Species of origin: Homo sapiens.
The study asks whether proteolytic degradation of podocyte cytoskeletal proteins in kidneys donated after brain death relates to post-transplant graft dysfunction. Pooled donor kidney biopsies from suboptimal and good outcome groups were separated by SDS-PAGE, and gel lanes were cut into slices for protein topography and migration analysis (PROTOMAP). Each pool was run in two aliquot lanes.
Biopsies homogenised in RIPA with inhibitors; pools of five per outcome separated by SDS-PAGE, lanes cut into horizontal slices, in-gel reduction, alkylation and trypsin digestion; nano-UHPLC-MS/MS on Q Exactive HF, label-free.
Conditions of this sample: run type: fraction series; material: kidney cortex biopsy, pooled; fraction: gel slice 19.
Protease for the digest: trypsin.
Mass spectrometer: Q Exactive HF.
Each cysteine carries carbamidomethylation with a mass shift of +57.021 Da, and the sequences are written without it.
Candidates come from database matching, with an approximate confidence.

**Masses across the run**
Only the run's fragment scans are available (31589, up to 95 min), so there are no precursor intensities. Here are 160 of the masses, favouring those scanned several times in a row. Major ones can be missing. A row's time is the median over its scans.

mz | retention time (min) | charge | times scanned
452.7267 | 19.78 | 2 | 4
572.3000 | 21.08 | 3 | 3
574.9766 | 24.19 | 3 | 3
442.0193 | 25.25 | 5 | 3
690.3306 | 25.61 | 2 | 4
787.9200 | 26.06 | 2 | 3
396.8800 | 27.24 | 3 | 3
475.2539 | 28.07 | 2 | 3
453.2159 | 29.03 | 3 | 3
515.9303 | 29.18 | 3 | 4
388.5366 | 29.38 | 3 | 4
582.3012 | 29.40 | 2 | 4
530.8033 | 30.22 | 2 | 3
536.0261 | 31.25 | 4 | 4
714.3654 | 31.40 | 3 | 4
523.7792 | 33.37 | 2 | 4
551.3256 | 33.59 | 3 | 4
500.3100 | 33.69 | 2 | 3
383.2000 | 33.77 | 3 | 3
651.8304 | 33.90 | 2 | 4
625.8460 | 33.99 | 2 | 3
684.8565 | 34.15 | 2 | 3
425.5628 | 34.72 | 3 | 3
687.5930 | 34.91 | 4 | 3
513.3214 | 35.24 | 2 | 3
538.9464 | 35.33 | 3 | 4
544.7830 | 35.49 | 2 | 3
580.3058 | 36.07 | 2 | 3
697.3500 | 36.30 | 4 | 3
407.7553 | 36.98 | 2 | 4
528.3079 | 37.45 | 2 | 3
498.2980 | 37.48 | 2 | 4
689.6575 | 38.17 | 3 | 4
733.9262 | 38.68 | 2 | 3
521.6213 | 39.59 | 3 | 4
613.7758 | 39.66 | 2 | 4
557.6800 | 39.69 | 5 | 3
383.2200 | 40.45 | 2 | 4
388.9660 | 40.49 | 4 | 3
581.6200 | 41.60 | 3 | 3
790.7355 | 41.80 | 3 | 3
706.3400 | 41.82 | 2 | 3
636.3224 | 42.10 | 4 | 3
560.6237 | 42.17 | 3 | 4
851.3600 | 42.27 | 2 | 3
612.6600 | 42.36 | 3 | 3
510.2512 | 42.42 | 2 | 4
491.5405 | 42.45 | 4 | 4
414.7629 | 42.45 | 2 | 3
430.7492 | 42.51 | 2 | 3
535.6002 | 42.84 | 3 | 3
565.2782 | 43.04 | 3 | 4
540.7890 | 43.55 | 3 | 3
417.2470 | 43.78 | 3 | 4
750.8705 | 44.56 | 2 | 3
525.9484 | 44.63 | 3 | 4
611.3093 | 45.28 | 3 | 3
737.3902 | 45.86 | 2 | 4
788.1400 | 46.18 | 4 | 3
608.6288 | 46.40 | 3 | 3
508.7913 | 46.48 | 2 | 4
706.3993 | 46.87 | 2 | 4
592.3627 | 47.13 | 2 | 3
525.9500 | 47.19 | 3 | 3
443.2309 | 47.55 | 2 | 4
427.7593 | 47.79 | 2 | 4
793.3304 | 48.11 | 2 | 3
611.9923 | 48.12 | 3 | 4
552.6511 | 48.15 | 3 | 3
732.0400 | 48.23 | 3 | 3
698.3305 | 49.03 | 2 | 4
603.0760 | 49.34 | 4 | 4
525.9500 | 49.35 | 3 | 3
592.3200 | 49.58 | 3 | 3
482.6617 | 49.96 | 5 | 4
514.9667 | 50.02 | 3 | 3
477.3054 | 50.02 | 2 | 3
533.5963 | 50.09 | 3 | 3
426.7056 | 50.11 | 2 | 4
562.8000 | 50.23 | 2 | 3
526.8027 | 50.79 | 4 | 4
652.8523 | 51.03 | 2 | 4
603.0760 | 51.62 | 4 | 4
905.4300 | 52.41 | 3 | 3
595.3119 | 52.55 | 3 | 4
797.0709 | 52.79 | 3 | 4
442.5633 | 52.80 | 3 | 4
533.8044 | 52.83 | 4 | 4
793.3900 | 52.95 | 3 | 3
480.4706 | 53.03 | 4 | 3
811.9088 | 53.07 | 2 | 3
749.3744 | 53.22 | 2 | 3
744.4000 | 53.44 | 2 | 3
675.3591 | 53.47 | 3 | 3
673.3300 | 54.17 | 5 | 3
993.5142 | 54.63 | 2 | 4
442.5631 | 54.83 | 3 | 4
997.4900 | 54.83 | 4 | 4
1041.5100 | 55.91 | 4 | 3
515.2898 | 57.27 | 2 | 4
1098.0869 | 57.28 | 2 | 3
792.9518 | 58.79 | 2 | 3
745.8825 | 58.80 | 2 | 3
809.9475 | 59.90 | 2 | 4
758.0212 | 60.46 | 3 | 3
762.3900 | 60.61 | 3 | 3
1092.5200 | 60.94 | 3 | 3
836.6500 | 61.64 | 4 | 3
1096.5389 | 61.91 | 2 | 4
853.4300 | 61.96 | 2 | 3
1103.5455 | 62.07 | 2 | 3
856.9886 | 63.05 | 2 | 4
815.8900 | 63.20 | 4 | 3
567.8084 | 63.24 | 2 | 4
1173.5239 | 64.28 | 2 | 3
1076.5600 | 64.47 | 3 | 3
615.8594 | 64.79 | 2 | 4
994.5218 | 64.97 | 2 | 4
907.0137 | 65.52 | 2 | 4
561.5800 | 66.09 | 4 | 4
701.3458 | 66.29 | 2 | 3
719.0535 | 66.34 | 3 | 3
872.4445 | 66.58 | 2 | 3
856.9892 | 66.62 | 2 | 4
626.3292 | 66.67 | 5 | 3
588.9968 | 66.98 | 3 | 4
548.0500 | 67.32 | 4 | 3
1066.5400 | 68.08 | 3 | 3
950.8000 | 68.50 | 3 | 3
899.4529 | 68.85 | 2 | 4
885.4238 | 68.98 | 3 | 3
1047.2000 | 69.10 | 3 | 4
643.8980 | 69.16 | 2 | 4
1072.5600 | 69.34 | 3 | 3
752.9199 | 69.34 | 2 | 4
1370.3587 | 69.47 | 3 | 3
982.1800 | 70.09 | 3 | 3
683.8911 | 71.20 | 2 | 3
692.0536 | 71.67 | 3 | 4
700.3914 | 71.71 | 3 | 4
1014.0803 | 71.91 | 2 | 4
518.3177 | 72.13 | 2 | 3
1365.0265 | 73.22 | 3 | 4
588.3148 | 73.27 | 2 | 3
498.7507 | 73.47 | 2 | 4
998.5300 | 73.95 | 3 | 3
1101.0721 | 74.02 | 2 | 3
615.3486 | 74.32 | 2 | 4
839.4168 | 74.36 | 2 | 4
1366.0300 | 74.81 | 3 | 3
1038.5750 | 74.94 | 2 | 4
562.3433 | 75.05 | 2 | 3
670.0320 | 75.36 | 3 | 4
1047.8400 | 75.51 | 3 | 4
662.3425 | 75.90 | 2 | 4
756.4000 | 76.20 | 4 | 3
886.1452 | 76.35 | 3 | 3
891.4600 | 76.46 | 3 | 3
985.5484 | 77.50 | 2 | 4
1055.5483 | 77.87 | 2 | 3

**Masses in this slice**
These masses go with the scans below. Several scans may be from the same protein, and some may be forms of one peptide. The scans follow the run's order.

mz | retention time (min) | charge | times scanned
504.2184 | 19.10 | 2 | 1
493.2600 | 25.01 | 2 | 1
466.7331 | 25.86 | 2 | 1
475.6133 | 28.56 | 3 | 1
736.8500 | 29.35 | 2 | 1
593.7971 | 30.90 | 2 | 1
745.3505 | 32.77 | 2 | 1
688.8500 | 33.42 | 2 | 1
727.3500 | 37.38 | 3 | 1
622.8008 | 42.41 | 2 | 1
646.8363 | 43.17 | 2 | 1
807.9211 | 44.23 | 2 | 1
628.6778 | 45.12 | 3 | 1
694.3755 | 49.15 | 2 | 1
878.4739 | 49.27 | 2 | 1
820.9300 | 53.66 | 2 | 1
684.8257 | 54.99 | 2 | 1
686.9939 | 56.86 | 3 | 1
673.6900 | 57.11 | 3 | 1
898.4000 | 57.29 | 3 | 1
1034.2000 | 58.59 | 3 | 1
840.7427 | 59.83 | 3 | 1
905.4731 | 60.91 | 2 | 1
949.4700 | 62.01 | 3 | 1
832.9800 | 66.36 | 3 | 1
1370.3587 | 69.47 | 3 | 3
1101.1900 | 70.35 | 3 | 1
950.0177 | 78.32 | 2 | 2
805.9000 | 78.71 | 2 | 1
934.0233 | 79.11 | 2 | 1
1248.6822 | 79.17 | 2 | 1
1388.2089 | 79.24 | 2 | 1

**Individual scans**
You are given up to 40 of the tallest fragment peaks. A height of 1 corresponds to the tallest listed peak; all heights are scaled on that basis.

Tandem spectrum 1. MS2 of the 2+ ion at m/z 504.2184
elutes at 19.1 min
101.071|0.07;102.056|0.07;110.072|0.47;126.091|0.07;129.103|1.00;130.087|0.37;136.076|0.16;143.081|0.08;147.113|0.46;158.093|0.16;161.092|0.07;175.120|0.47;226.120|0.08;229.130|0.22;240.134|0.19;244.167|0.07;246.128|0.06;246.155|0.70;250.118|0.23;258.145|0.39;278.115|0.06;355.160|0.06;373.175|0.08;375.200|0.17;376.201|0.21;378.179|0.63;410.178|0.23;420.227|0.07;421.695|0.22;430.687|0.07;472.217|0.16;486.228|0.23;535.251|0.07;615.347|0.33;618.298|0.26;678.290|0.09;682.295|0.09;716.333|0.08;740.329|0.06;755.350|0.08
Fragment matches: y1-H2O 129.10, y6-CH4SO^2 378.18, imm(H) 110.07, y1 147.11, y1-NH3 130.09, y6^2 410.18, precursor-CH4SO^2 472.22, y5 682.30, y6-CH4SO 755.35, y4 535.25, a2 161.09, y3 420.23
Potential peptides:
1. TSHM(ox)DCIK: high, 99%
From: Serotransferrin (TF, Q29443, Bos taurus), a common contaminant

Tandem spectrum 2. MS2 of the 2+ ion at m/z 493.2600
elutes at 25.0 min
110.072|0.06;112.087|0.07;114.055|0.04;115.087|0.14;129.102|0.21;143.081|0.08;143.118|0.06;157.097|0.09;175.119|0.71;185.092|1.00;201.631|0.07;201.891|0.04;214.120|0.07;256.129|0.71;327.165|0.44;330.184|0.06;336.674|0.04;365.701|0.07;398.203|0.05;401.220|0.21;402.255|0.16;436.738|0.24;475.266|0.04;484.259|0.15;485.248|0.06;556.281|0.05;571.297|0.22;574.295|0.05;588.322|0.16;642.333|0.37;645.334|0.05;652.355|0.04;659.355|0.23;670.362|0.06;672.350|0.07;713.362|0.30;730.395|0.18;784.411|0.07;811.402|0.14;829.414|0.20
Fragment matches: b2 185.09, b3 256.13, y1 175.12, b4 327.17, y6-NH3 642.33, y7-NH3 713.36, y9^2 436.74, y6 659.36, y8^2 401.22, y7 730.40, precursor-H2O^2 484.26, internal AA-CO 115.09, b9 811.40, a2 157.10, internal AA 143.08, imm(R-NH3) 112.09, y7^2 365.70, internal AAA 214.12, b5 398.20, b1 114.06
Potential peptides:
1. (ac)-AAAAADLANR: fairly high, 90%
From: ATP-dependent clpX-like chaperone, mitochondrial (CLPX, O76031)

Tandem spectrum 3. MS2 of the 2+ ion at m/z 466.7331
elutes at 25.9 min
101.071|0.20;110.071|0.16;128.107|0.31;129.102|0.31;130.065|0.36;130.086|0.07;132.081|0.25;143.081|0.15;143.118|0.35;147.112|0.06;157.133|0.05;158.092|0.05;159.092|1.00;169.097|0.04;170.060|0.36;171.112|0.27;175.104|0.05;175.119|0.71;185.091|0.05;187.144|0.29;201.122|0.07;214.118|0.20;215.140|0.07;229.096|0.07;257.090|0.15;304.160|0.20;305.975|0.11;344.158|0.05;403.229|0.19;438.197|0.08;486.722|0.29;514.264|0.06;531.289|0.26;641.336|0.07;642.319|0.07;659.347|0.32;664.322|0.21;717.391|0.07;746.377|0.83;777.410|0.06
Fragment matches: imm(W) 159.09, y6 746.38, y1 175.12, y5 659.35, y4 531.29, y2 304.16, imm(Q) 101.07, y3 403.23, y5-NH3 642.32, y5-H2O 641.34, y4-NH3 514.26, y1-NH3 158.09, internal SQQ 344.16
Potential peptides:
1. WSQQVER: high, 99%
From: Transmembrane protein 41B (TMEM41B, Q5BJD5)

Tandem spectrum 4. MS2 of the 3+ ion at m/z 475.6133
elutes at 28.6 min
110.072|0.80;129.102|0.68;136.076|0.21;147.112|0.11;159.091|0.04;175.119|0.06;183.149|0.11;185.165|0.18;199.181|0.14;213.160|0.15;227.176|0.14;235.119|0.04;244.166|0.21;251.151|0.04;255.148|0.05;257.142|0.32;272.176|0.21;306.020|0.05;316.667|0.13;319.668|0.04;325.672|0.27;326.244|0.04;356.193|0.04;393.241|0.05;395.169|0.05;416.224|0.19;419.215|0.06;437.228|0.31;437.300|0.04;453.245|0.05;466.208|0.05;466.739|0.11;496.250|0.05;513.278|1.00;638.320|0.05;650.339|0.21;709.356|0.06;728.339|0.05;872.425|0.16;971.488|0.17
Fragment matches: imm(H) 110.07, y1-H2O 129.10, y2 244.17, imm(Y) 136.08, y8 971.49, y7 872.43, y1 147.11, y6 709.36, y5 638.32, internal HQE 395.17, internal VLI 326.24, y5^2 319.67
Potential peptides:
1. KVLIVYAHQEPK: high, 99%
From: Ribosyldihydronicotinamide dehydrogenase [quinone] (NQO2, P16083)
Apparently also in the isolation window: WIHPPSGR, charge 2, m/z 475.25; its peaks: y1 175.12, y4 416.22, b3 437.23, y5 513.28, y6 650.34

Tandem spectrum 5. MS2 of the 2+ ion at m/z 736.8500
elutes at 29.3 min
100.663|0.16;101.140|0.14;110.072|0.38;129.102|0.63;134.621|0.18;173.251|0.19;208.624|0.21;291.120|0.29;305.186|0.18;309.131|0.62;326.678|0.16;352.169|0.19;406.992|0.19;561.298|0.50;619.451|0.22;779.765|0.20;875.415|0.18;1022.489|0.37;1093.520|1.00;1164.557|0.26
Fragment matches: y10 1093.52, b3 309.13, y5 561.30, imm(H) 110.07, y9 1022.49, b3-H2O 291.12, y11 1164.56, y8 875.42
Potential peptides:
1. GNHAAFQADVSEAR: fairly high, 90%
From: (3R)-3-hydroxyacyl-CoA dehydrogenase (HSD17B8, Q92506)

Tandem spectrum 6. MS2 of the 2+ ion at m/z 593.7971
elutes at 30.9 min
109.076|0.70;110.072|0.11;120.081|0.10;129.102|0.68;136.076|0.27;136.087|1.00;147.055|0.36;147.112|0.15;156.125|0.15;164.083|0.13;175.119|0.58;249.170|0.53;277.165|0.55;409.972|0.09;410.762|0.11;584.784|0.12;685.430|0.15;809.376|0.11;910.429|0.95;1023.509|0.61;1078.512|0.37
Fragment matches: none
Potential peptides: none found

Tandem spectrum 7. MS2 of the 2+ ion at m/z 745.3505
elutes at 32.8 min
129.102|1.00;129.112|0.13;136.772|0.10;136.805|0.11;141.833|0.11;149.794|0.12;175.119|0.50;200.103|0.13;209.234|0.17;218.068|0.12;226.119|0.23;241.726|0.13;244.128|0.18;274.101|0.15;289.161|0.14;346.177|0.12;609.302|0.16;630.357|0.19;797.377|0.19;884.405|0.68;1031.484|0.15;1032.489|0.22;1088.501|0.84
Fragment matches: y10 1088.50, y8 884.41, y1 175.12, y7 797.38, internal DK 244.13, y5 609.30, b3 274.10, y9 1031.48, imm(R) 129.11
Potential peptides:
1. TGDKGFSSTFTGER: high, 99%
From: Corrinoid adenosyltransferase MMAB (MMAB, Q96EY8)

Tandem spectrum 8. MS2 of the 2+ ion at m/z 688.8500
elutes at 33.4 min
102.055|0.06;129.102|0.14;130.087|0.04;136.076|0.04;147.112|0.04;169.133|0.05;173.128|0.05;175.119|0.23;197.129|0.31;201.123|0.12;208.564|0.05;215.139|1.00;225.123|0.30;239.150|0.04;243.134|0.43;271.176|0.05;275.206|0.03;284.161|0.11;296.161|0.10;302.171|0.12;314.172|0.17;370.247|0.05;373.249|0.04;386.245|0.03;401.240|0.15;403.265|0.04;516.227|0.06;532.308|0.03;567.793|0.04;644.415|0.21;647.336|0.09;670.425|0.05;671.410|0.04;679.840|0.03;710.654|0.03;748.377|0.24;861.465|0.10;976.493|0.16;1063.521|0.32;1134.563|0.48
Fragment matches: a2 215.14, y10 1134.56, b2 243.13, y9 1063.52, b2-H2O 225.12, y6 748.38, b3 314.17, y8 976.49, y1-H2O 129.10, y7 861.47, b3-H2O 296.16, y5 647.34, b5 516.23, a1 102.06, y1-NH3 130.09, y1 147.11, y3 403.27, precursor-H2O^2 679.84, y4 532.31, y2 275.21
Potential peptides:
1. (ac)-SLASDITDEQKK: medium, 70%
From: Ribosyldihydronicotinamide dehydrogenase [quinone] (NQO2, P16083), if the peptide is right

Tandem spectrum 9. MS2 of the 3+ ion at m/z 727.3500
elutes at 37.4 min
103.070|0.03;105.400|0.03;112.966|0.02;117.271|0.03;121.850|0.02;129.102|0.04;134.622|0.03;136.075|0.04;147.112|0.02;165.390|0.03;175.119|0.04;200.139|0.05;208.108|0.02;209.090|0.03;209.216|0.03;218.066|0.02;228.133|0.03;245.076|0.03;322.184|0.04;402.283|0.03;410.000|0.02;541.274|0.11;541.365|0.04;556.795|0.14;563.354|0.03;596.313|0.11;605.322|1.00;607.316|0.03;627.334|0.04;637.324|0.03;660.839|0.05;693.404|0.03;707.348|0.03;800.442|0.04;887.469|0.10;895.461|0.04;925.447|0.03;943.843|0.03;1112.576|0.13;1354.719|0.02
Fragment matches: y10^2 605.32, y9^2 556.80, y9 1112.58, y10-H2O^2 596.31, y7 887.47, y11-H2O^2 660.84, y1-H2O 129.10, y6 800.44, y3 402.28, internal DE 245.08, y1 147.11
Potential peptides:
1. HFWQQDEPPQSPWDRVK: fairly high, 90%
From: Apolipoprotein A-I (APOA1, P02647)

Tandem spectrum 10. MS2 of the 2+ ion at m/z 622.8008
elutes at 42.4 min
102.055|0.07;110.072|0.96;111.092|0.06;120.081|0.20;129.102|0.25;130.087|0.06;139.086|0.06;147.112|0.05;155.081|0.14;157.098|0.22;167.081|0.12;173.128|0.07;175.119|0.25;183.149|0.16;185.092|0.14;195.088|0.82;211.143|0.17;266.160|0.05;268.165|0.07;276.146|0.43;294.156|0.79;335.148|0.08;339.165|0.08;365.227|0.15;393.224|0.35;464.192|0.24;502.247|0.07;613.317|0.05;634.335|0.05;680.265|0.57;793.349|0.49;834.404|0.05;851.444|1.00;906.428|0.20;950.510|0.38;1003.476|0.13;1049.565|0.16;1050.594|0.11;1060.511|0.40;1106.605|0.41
Fragment matches: y5 680.27, y6 793.35, y9 1060.51, y1 175.12, y3 464.19, a2 157.10, y7 906.43, b2 185.09, y8 1003.48, b2-H2O 167.08, b4 339.17, y2 335.15, y8^2 502.25, internal GPL 268.17, imm(E) 102.06
Potential peptides:
1. (ac)-AAGPLLTDECR: medium, 80%
From: ADP-ribose glycohydrolase MACROD1 (MACROD1, Q9BQ69), if the peptide is right

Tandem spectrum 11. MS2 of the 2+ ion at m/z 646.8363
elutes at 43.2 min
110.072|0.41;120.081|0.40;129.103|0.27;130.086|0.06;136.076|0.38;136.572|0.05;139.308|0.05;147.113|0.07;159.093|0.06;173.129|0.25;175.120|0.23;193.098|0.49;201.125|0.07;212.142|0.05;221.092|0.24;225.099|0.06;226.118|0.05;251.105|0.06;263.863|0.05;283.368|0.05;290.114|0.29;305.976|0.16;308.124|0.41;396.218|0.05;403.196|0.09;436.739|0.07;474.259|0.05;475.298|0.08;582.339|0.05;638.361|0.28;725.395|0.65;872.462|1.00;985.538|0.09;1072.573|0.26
Fragment matches: y7 872.46, y6 725.40, a2 193.10, b3 308.12, imm(F) 120.08, imm(Y) 136.08, b3-H2O 290.11, y5 638.36, y9 1072.57, internal SI-CO 173.13, b2 221.09, y1 175.12, y8 985.54, b4-H2O 403.20, y4 475.30, internal SI 201.13, y7^2 436.74
Potential peptides:
1. GYSIFSYATKR: high, 99%
From: C-reactive protein (CRP, P02741)

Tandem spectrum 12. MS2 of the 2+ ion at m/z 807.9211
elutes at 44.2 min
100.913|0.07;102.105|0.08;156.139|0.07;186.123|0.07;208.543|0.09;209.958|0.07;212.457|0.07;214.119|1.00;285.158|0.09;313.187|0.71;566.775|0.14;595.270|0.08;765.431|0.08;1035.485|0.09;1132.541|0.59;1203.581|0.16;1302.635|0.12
Fragment matches: b2 214.12, b3 313.19, y10 1132.54, y11 1203.58, y10^2 566.78, y12 1302.64, y9 1035.49, y5 595.27, a2 186.12
Potential peptides:
1. VNVVAPGFVHTDMTK: fairly high, 90%
From: 3-oxoacyl-[acyl-carrier-protein] reductase (CBR4, Q8N4T8)

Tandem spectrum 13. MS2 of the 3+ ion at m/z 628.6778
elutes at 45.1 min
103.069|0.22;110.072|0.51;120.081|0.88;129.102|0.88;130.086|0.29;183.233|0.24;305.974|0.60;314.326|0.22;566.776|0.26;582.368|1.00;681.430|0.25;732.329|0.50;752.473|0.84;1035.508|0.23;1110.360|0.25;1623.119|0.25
Against scan 12, this peptide measures about 269.18 Da heavier. Shared peaks include scan 12's y9 and y10^2. Shifted by that mass: that scan's b3 to 582.37 (b5 here).
Fragment matches: b5 582.37, y1-H2O 129.10, imm(F) 120.08, b7 752.47, imm(H) 110.07, y6 732.33, y1-NH3 130.09, y10^2 566.78, b6 681.43, y9 1035.51
Potential peptides:
1. IRVNVVAPGFVHTDMTK: fairly high, 90%
From: 3-oxoacyl-[acyl-carrier-protein] reductase (CBR4, Q8N4T8)

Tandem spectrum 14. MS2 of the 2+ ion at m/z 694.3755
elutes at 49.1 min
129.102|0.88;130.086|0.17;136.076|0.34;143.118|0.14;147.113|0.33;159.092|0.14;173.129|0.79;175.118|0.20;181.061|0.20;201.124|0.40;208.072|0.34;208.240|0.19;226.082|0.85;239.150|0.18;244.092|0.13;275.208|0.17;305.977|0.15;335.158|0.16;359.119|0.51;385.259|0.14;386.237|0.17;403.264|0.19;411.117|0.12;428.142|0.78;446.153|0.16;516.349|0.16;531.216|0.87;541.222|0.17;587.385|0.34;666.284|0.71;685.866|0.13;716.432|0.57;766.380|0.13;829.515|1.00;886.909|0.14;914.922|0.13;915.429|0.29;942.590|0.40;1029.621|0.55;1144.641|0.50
Fragment matches: y7 829.52, y1-H2O 129.10, b2-H2O 226.08, internal SI-CO 173.13, b4-H2O 428.14, y6 716.43, y9 1029.62, b3 359.12, y10 1144.64, y8 942.59, internal SI 201.12, y5 587.39, y1 147.11, y3 403.26, y2 275.21, y1-NH3 130.09, b5-H2O 541.22, y3-NH3 386.24, y4 516.35, b4 446.15, b2 244.09, precursor-NH3^2 685.87
Potential peptides:
1. (ac)-NSDSILEAIQKK: fairly high, 90%
From: NADH dehydrogenase [ubiquinone] flavoprotein 2, mitochondrial (NDUFV2, P19404)

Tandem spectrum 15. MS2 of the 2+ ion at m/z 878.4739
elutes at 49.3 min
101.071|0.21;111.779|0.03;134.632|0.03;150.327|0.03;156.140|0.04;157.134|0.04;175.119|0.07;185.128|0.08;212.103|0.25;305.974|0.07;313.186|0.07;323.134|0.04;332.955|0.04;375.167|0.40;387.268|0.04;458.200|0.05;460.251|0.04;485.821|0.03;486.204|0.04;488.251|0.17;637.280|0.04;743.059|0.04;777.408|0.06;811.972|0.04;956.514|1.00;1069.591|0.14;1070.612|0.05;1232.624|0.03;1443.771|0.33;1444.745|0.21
Fragment matches: y8 956.51, internal PNY 375.17, y12 1443.77, internal PN 212.10, imm(Q) 101.07, internal PNYI 488.25, y9 1069.59, b2 185.13, b3 313.19, y1 175.12, y13-H2O^2 777.41, y3 387.27, a2 157.13
Potential peptides:
1. IAQPNYIPTQQDVLR: fairly high, 90%
From: Guanine nucleotide-binding protein G(i) subunit alpha-1 (GNAI1, P63096)

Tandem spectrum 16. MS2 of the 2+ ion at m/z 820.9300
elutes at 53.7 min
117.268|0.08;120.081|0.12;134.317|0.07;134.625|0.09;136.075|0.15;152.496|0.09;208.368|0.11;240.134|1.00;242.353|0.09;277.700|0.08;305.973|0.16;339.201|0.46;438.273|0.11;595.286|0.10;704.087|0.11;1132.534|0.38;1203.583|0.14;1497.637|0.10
Fragment matches: b2 240.13, b3 339.20, y10 1132.53, y11 1203.58, imm(F) 120.08, b4 438.27, y5 595.29
Potential peptides:
1. (+26)-VNVVAPGFVHTDMTK: very low, 35%
From: 3-oxoacyl-[acyl-carrier-protein] reductase (CBR4, Q8N4T8), if the peptide is right

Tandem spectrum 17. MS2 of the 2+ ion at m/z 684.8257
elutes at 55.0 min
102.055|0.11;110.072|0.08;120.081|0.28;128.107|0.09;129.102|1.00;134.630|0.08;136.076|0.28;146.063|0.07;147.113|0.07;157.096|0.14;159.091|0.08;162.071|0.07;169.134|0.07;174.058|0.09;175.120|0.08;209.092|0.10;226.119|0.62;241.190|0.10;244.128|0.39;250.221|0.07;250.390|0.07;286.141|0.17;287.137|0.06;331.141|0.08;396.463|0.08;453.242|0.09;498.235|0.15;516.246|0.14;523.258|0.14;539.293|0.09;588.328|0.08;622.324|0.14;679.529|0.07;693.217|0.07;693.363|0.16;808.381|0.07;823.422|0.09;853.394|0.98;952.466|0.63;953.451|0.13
Fragment matches: y8 853.39, y9 952.47, imm(F) 120.08, y7 693.36, b4-H2O 498.24, y5 523.26, b4 516.25, y6 622.32, b1 174.06, internal VCA 331.14, y1 175.12, a1 146.06
Potential peptides:
1. (ac)-MDKVCAVFGGSR: high, 99%
From: 3-oxoacyl-[acyl-carrier-protein] reductase (CBR4, Q8N4T8)

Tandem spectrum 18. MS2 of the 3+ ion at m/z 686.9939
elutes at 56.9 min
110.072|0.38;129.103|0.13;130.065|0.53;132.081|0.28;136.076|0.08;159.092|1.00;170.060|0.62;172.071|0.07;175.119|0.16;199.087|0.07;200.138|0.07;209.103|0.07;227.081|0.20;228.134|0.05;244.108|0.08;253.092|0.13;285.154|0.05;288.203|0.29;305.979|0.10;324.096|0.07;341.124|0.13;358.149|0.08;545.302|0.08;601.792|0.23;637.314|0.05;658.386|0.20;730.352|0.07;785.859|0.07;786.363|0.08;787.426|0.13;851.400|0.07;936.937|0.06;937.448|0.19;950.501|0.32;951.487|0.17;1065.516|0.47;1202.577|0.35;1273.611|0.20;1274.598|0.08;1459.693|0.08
Fragment matches: imm(W) 159.09, y8 1065.52, imm(H) 110.07, y9 1202.58, y7 950.50, y2 288.20, y9^2 601.79, y10 1273.61, y5 658.39, y1 175.12, y6 787.43, internal HD 253.09, b3-NH3 341.12, b6 786.36, y11 1459.69, imm(Y) 136.08, y4 545.30, b2 244.11, b3 358.15, y11^2 730.35, internal NI-CO 200.14, internal AH 209.10, internal GN 172.07, y12-H2O^2 785.86, y13^2 851.40, y15^2 936.94, y10^2 637.31, internal NI 228.13, internal GNI 285.15
Potential peptides:
1. WGNIEWAHDYELQELR: high, 99%
From: ATP synthase mitochondrial F1 complex assembly factor 2 (ATPAF2, Q8N5M1)

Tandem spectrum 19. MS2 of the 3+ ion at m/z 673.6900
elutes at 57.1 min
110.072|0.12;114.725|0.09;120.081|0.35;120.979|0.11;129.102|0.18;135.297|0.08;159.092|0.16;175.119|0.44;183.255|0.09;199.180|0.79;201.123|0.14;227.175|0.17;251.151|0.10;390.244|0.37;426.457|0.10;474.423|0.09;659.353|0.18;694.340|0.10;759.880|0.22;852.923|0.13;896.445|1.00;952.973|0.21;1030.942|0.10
Fragment matches: y14^2 896.45, a2 199.18, y1 175.12, y3 390.24, y12^2 759.88, y15^2 952.97, b2 227.18, imm(W) 159.09, internal LS 201.12, y13^2 852.92
Potential peptides:
1. LLSWSDNWREILDSKR isolated at M+1: fairly high, 90%
From: 5'(3')-deoxyribonucleotidase, cytosolic type (NT5C, Q8TCD5)

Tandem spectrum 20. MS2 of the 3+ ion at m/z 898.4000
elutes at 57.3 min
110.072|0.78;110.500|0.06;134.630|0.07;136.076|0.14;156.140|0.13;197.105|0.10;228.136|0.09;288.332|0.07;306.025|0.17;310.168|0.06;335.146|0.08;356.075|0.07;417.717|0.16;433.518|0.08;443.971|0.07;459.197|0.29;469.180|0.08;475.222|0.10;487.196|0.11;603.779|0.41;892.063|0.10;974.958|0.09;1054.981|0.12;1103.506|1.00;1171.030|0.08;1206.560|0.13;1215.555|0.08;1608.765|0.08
Fragment matches: y18^2 1103.51, imm(H) 110.07, y10^2 603.78, a4 459.20, y6^2 417.72, y10 1206.56, y17^2 1054.98, b4 487.20, precursor-H2O^3 892.06, y7^2 475.22, internal QV 228.14, y16^2 974.96, b4-H2O 469.18, y20^2 1215.56, b20-NH3^2 1171.03, y2 335.15
Potential peptides:
1. DFSHPCTWQVLDGAEDTLRECR isolated at M+1: fairly high, 90%
From: Haloacid dehalogenase-like hydrolase domain-containing protein 3 (HDHD3, Q9BSH5)

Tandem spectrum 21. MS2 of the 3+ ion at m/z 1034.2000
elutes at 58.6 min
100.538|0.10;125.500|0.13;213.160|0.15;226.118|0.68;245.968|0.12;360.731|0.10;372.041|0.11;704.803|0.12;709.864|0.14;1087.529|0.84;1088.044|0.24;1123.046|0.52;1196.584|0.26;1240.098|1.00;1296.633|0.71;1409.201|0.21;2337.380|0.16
Fragment matches: y22^2 1240.10, y19^2 1087.53, y23^2 1296.63, internal PQ 226.12, y20^2 1123.05, y21^2 1196.58, y25^2 1409.20, b2 213.16, y12^2 709.86
Potential peptides:
1. VLAPQISFAPEIASEEERKGMVAAWSQR: fairly high, 90%
From: Ribosyldihydronicotinamide dehydrogenase [quinone] (NQO2, P16083)

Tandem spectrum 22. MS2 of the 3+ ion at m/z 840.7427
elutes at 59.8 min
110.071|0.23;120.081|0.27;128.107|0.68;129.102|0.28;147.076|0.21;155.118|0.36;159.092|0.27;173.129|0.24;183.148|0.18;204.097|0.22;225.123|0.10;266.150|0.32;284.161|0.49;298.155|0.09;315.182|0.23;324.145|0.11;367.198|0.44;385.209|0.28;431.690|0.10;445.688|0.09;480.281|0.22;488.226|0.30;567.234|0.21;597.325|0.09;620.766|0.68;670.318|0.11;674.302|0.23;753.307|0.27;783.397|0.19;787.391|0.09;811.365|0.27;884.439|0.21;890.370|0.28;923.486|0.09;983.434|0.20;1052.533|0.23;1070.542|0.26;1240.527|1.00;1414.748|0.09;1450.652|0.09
Fragment matches: y10 1240.53, a1 128.11, y10^2 620.77, b2 284.16, b3-H2O 367.20, b2-H2O 266.15, y4 488.23, b3 385.21, y6 811.37, internal PCTAHW 753.31, imm(W) 159.09, imm(F) 120.08, b8 1070.54, b8-H2O 1052.53, imm(H) 110.07, internal WK 315.18, y5 674.30, y2 204.10, b4-H2O 480.28, internal PCTAH 567.23, y1 147.08, y8 983.43, internal HW 324.15, b7-H2O 923.49, y12 1450.65
Potential peptides:
1. (ac)-LQTIWKEEPIPCTAHWHFGQ: fairly high, 90%
From: Ribosyldihydronicotinamide dehydrogenase [quinone] (NQO2, P16083)

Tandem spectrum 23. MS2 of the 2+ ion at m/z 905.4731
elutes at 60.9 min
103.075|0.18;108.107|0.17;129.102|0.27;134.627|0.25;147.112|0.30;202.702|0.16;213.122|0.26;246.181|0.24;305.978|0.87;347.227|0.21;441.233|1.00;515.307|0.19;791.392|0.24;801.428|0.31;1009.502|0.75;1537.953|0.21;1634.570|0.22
Fragment matches: b4 441.23, b9 1009.50, y7 801.43, y1 147.11, y1-H2O 129.10, b2 213.12, b7 791.39, y2 246.18, y3 347.23
Potential peptides:
1. (+26)-VSLDVNHFAPDELTVK: low, 40%
From: Heat shock protein beta-1 (HSPB1, P04792), if the peptide is right

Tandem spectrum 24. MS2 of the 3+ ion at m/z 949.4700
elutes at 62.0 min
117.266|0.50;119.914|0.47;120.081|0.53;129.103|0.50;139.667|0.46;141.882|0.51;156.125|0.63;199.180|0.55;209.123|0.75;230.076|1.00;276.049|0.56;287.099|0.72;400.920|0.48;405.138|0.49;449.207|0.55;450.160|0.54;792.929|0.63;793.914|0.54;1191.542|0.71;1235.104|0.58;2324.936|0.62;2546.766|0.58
Fragment matches: none
Potential peptides: no reliable match

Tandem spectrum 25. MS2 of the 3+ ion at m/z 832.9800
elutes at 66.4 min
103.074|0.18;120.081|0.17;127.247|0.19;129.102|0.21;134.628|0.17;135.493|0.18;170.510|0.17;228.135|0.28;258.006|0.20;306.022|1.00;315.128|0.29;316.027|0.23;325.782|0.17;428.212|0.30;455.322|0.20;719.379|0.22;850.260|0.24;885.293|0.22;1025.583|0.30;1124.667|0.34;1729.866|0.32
Fragment matches: none
Potential peptides: unassigned

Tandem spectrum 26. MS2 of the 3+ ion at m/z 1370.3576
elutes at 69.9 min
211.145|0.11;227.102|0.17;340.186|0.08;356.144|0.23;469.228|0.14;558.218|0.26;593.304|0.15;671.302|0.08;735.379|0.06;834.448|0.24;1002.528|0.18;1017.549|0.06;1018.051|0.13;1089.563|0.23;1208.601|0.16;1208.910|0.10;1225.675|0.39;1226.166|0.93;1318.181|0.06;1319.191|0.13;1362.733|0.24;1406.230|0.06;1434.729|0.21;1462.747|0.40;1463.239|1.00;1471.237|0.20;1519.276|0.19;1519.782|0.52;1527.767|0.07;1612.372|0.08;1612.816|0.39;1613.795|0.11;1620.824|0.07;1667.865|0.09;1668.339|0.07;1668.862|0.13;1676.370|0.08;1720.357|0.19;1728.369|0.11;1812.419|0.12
Fragment matches: y29^2 13C 1463.24, y30^2 13C 1519.78, y29^2 1462.75, y24^2 1225.68, internal PEEW(ox) 558.22, y8 834.45, internal PEE 356.14, y11 1089.56, y30^2 1519.28, y10 1002.53, y5 593.30, b4 469.23, y20^2 13C 1018.05, y17 13C 1668.86, y34-NH3^2 1812.42, b2 211.15, y17 1667.87, y32^2 1676.37, b3 340.19, b5 671.30, y7 735.38, y20^2 1017.55
Potential peptides:
1. LPEEW(ox)SQWLGGSSWPGYVRPLPPAAIESPAVAAPAYSR: low, 40%
From: Heat shock protein beta-1 (HSPB1, P04792), if the peptide is right

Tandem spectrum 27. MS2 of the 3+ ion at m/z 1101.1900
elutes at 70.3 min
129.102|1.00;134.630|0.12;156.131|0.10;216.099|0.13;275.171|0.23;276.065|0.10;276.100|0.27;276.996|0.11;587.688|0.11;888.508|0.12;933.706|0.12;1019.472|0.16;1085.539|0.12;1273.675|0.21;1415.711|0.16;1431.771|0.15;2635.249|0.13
Fragment matches: b2^2 129.10, y2 275.17
Potential peptides:
1. KKADLHDEEDEQDILLAQDLEDM(ox)WEQK isolated at M+1: low, 45%
2. KKADLHDEEDEQDILLAQDLEDMW(ox)EQK isolated at M+1: very low, 10%
These differ only in where the modification sits.
From: Large ribosomal subunit protein mL46 (MRPL46, Q9H2W6), if the peptide is right

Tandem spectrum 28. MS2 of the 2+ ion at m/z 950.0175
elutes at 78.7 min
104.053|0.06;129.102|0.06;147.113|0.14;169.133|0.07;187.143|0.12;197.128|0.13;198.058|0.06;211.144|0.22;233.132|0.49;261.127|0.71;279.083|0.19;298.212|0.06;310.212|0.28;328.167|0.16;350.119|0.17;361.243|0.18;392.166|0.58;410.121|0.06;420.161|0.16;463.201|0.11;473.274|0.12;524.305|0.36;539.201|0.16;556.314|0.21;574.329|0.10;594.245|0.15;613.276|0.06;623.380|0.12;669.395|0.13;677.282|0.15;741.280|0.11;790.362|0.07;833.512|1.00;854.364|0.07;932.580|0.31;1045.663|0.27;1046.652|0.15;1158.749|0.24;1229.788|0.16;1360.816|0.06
Fragment matches: y7 833.51, b2 261.13, b3 392.17, a2 233.13, y4 524.31, y8 932.58, internal LVP 310.21, y9 1045.66, y10 1158.75, internal PL 211.14, internal MM(ox) 279.08, y3 361.24, internal M(ox)MA 350.12, b3-CH4SO 328.17, y11 1229.79, b4 539.20, b6-CH4SO 677.28, y1 147.11, b2-CH4SO 197.13, internal PLVY 473.27, y5 623.38, b6 741.28, internal M(ox)MAL 463.20, b7-CH4SO 790.36, b7 854.36, internal ALL 298.21, imm(M) 104.05, y12 1360.82, y1-H2O 129.10, internal MM(ox)M 410.12
Potential peptides:
1. M(ox)LMM(ox)MALLVPLVYTIK: fairly high, 95%
From: Cytochrome c1, heme protein, mitochondrial (CYC1, P08574)

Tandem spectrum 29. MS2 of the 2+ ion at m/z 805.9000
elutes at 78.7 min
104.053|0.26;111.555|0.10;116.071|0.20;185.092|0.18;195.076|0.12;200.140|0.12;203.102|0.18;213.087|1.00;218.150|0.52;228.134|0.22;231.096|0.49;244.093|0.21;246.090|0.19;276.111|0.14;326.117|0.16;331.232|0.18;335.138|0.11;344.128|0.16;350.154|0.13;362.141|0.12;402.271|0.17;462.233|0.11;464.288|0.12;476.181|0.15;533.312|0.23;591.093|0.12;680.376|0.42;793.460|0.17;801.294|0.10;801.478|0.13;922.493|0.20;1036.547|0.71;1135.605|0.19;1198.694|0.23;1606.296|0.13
Fragment matches: b2-H2O 213.09, y9 1036.55, y2 218.15, b2 231.10, y6 680.38, imm(M) 104.05, y5 533.31, internal NE 244.09, a1 116.07, y8 922.49, internal MN 246.09, y10 1135.61, a2 203.10, y3 331.23, y7 793.46, y4 402.27, b3-H2O 344.13, b4 476.18, internal FMA 350.15, y2-H2O 200.14, b3 362.14, b7-NH3 801.29
Potential peptides:
1. (ac)-TSMNVNEIFMAIAK: fairly high, 90%
From: Ras-related protein Rab-5A (RAB5A, P20339)

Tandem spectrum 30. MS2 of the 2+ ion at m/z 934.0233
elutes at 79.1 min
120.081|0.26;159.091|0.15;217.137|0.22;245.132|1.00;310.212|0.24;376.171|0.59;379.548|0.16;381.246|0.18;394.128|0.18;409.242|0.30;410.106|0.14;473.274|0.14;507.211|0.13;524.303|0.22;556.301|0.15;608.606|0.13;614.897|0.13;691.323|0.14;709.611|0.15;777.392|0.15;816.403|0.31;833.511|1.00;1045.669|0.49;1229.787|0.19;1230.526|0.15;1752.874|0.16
Relative to scan 28, this peptide measures about 31.99 Da lighter. The peaks in common include scan 28's y4, y7, y9 and y11. Moved by the same mass: scan 28's b4 to 507.21.
Fragment matches: y7 833.51, b2 245.13, b3 376.17, y9 1045.67, internal LVP 310.21, y4 524.30, a2 217.14, y11 1229.79, internal MMM 394.13, internal PLVY 473.27, b4 507.21
Potential peptides:
1. MLMMMALLVPLVYTIK: fairly high, 90%
From: Cytochrome c1, heme protein, mitochondrial (CYC1, P08574)

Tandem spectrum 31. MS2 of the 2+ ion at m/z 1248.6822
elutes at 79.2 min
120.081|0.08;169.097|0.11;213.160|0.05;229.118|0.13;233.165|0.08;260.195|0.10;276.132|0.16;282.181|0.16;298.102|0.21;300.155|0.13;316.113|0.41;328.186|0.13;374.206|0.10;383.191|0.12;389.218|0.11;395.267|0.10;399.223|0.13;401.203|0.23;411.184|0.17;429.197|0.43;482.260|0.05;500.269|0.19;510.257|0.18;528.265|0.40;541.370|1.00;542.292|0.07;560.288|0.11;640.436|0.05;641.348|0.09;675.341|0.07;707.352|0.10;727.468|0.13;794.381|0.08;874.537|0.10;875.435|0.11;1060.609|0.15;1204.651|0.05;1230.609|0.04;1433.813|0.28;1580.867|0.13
Fragment matches: y5 541.37, b4 429.20, b3 316.11, b5 528.27, y12 1433.81, a4 401.20, b3-H2O 298.10, a5 500.27, b5-H2O 510.26, b4-H2O 411.18, internal FQ 276.13, internal PAI 282.18, y9 1060.61, internal ADLV 399.22, internal ADL 300.16, y13 1580.87, internal DL 229.12, internal DLV 328.19, y7 727.47, internal PA 169.10, internal PLYW 560.29, internal IFQ 389.22, y2 260.20, internal PAIL 395.27, internal PLYWF 707.35, y8 874.54, internal PLY 374.21, b6 641.35, imm(F) 120.08, internal PLYWFS 794.38, internal LV 213.16, y6 640.44
Potential peptides:
1. EADLVIFQFPLYWFSVPAILK: high, 99%
From: Ribosyldihydronicotinamide dehydrogenase [quinone] (NQO2, P16083)

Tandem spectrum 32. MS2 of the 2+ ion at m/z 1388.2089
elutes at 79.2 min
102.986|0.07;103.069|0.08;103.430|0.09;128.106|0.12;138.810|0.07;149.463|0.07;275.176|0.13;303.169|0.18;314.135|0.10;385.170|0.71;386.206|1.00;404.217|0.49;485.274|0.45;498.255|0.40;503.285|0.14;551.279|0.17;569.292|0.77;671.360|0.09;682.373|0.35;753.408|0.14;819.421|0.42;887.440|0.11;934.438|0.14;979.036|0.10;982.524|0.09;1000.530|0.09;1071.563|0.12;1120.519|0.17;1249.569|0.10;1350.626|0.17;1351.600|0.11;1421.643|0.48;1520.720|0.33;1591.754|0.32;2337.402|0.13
Fragment matches: b3-H2O 386.21, internal PSEALA 569.29, internal PSEA 385.17, b3 404.22, y12 1421.64, b4-H2O 485.27, y7 819.42, internal PSEAL 498.26, y13 1520.72, y14 1591.75, b2 303.17, y11 1350.63, y9 1120.52, b4 503.29, y8 934.44, a2 275.18, a1 128.11, b10 1071.56, b8 887.44, internal PSE 314.14, y10 1249.57, b9 1000.53, b9-H2O 982.52
Potential peptides:
1. (ac)-LFTVPSEALAIAVATEWDSQQDTIK: fairly high, 85%
From: ATP synthase mitochondrial F1 complex assembly factor 2 (ATPAF2, Q8N5M1)

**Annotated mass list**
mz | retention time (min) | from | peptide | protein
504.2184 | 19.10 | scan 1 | TSHM(ox)DCIK | TF of Bos taurus, a contaminant
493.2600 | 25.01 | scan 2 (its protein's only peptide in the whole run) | (ac)-AAAAADLANR | CLPX (rests on one peptide)
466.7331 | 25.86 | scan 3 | WSQQVER | TMEM41B
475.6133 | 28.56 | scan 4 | KVLIVYAHQEPK | NQO2
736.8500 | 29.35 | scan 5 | GNHAAFQADVSEAR | HSD17B8
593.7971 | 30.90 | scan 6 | unlabelled | -
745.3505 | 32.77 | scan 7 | TGDKGFSSTFTGER | MMAB
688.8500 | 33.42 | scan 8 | (ac)-SLASDITDEQKK (uncertain) | NQO2, if the peptide is right
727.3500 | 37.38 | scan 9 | HFWQQDEPPQSPWDRVK | APOA1
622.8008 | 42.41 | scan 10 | (ac)-AAGPLLTDECR (uncertain) | MACROD1, if the peptide is right
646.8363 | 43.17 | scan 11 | GYSIFSYATKR | CRP
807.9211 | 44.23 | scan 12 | VNVVAPGFVHTDMTK | CBR4
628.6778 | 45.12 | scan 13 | IRVNVVAPGFVHTDMTK | CBR4
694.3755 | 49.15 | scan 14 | (ac)-NSDSILEAIQKK | NDUFV2
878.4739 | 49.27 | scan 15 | IAQPNYIPTQQDVLR | GNAI1
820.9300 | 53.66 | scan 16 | (+26)-VNVVAPGFVHTDMTK (only a guess) | CBR4, if the peptide is right
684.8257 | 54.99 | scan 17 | (ac)-MDKVCAVFGGSR | CBR4
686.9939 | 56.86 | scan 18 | WGNIEWAHDYELQELR | ATPAF2
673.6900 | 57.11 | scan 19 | LLSWSDNWREILDSKR isolated at M+1 | NT5C
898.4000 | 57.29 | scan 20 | DFSHPCTWQVLDGAEDTLRECR isolated at M+1 | HDHD3
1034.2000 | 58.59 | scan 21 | VLAPQISFAPEIASEEERKGMVAAWSQR | NQO2
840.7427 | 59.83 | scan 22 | (ac)-LQTIWKEEPIPCTAHWHFGQ | NQO2
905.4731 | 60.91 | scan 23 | (+26)-VSLDVNHFAPDELTVK (only a guess) | HSPB1, if the peptide is right
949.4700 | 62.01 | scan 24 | unlabelled | -
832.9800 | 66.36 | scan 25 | unlabelled | -
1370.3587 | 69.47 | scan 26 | LPEEW(ox)SQWLGGSSWPGYVRPLPPAAIESPAVAAPAYSR (only a guess) | HSPB1, if the peptide is right
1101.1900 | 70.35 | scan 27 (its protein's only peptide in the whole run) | KKADLHDEEDEQDILLAQDLEDM(ox)WEQK isolated at M+1 (only a guess) | MRPL46, if the peptide is right (rests on one peptide)
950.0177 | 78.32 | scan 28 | M(ox)LMM(ox)MALLVPLVYTIK | CYC1
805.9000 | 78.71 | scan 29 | (ac)-TSMNVNEIFMAIAK | RAB5A
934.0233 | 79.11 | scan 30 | MLMMMALLVPLVYTIK | CYC1
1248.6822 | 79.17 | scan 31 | EADLVIFQFPLYWFSVPAILK | NQO2
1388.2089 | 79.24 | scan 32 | (ac)-LFTVPSEALAIAVATEWDSQQDTIK | ATPAF2

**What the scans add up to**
- Scans 4, 21, 22 and 31: 4 peptides of Ribosyldihydronicotinamide dehydrogenase [quinone] (NQO2, P16083). These scans cover residues 5-16, 94-114 and 184-231 of its 231 residues. Scan 8 may belong here too.
- Scans 12, 13 and 17: 3 peptides of 3-oxoacyl-[acyl-carrier-protein] reductase (CBR4, Q8N4T8). These scans cover residues 1-12 and 171-187 of its 237 residues. Scan 16 may belong here too.
- Scans 18 and 32: 2 peptides of ATP synthase mitochondrial F1 complex assembly factor 2 (ATPAF2, Q8N5M1). These scans cover residues 78-102 and 248-263 of its 289 residues.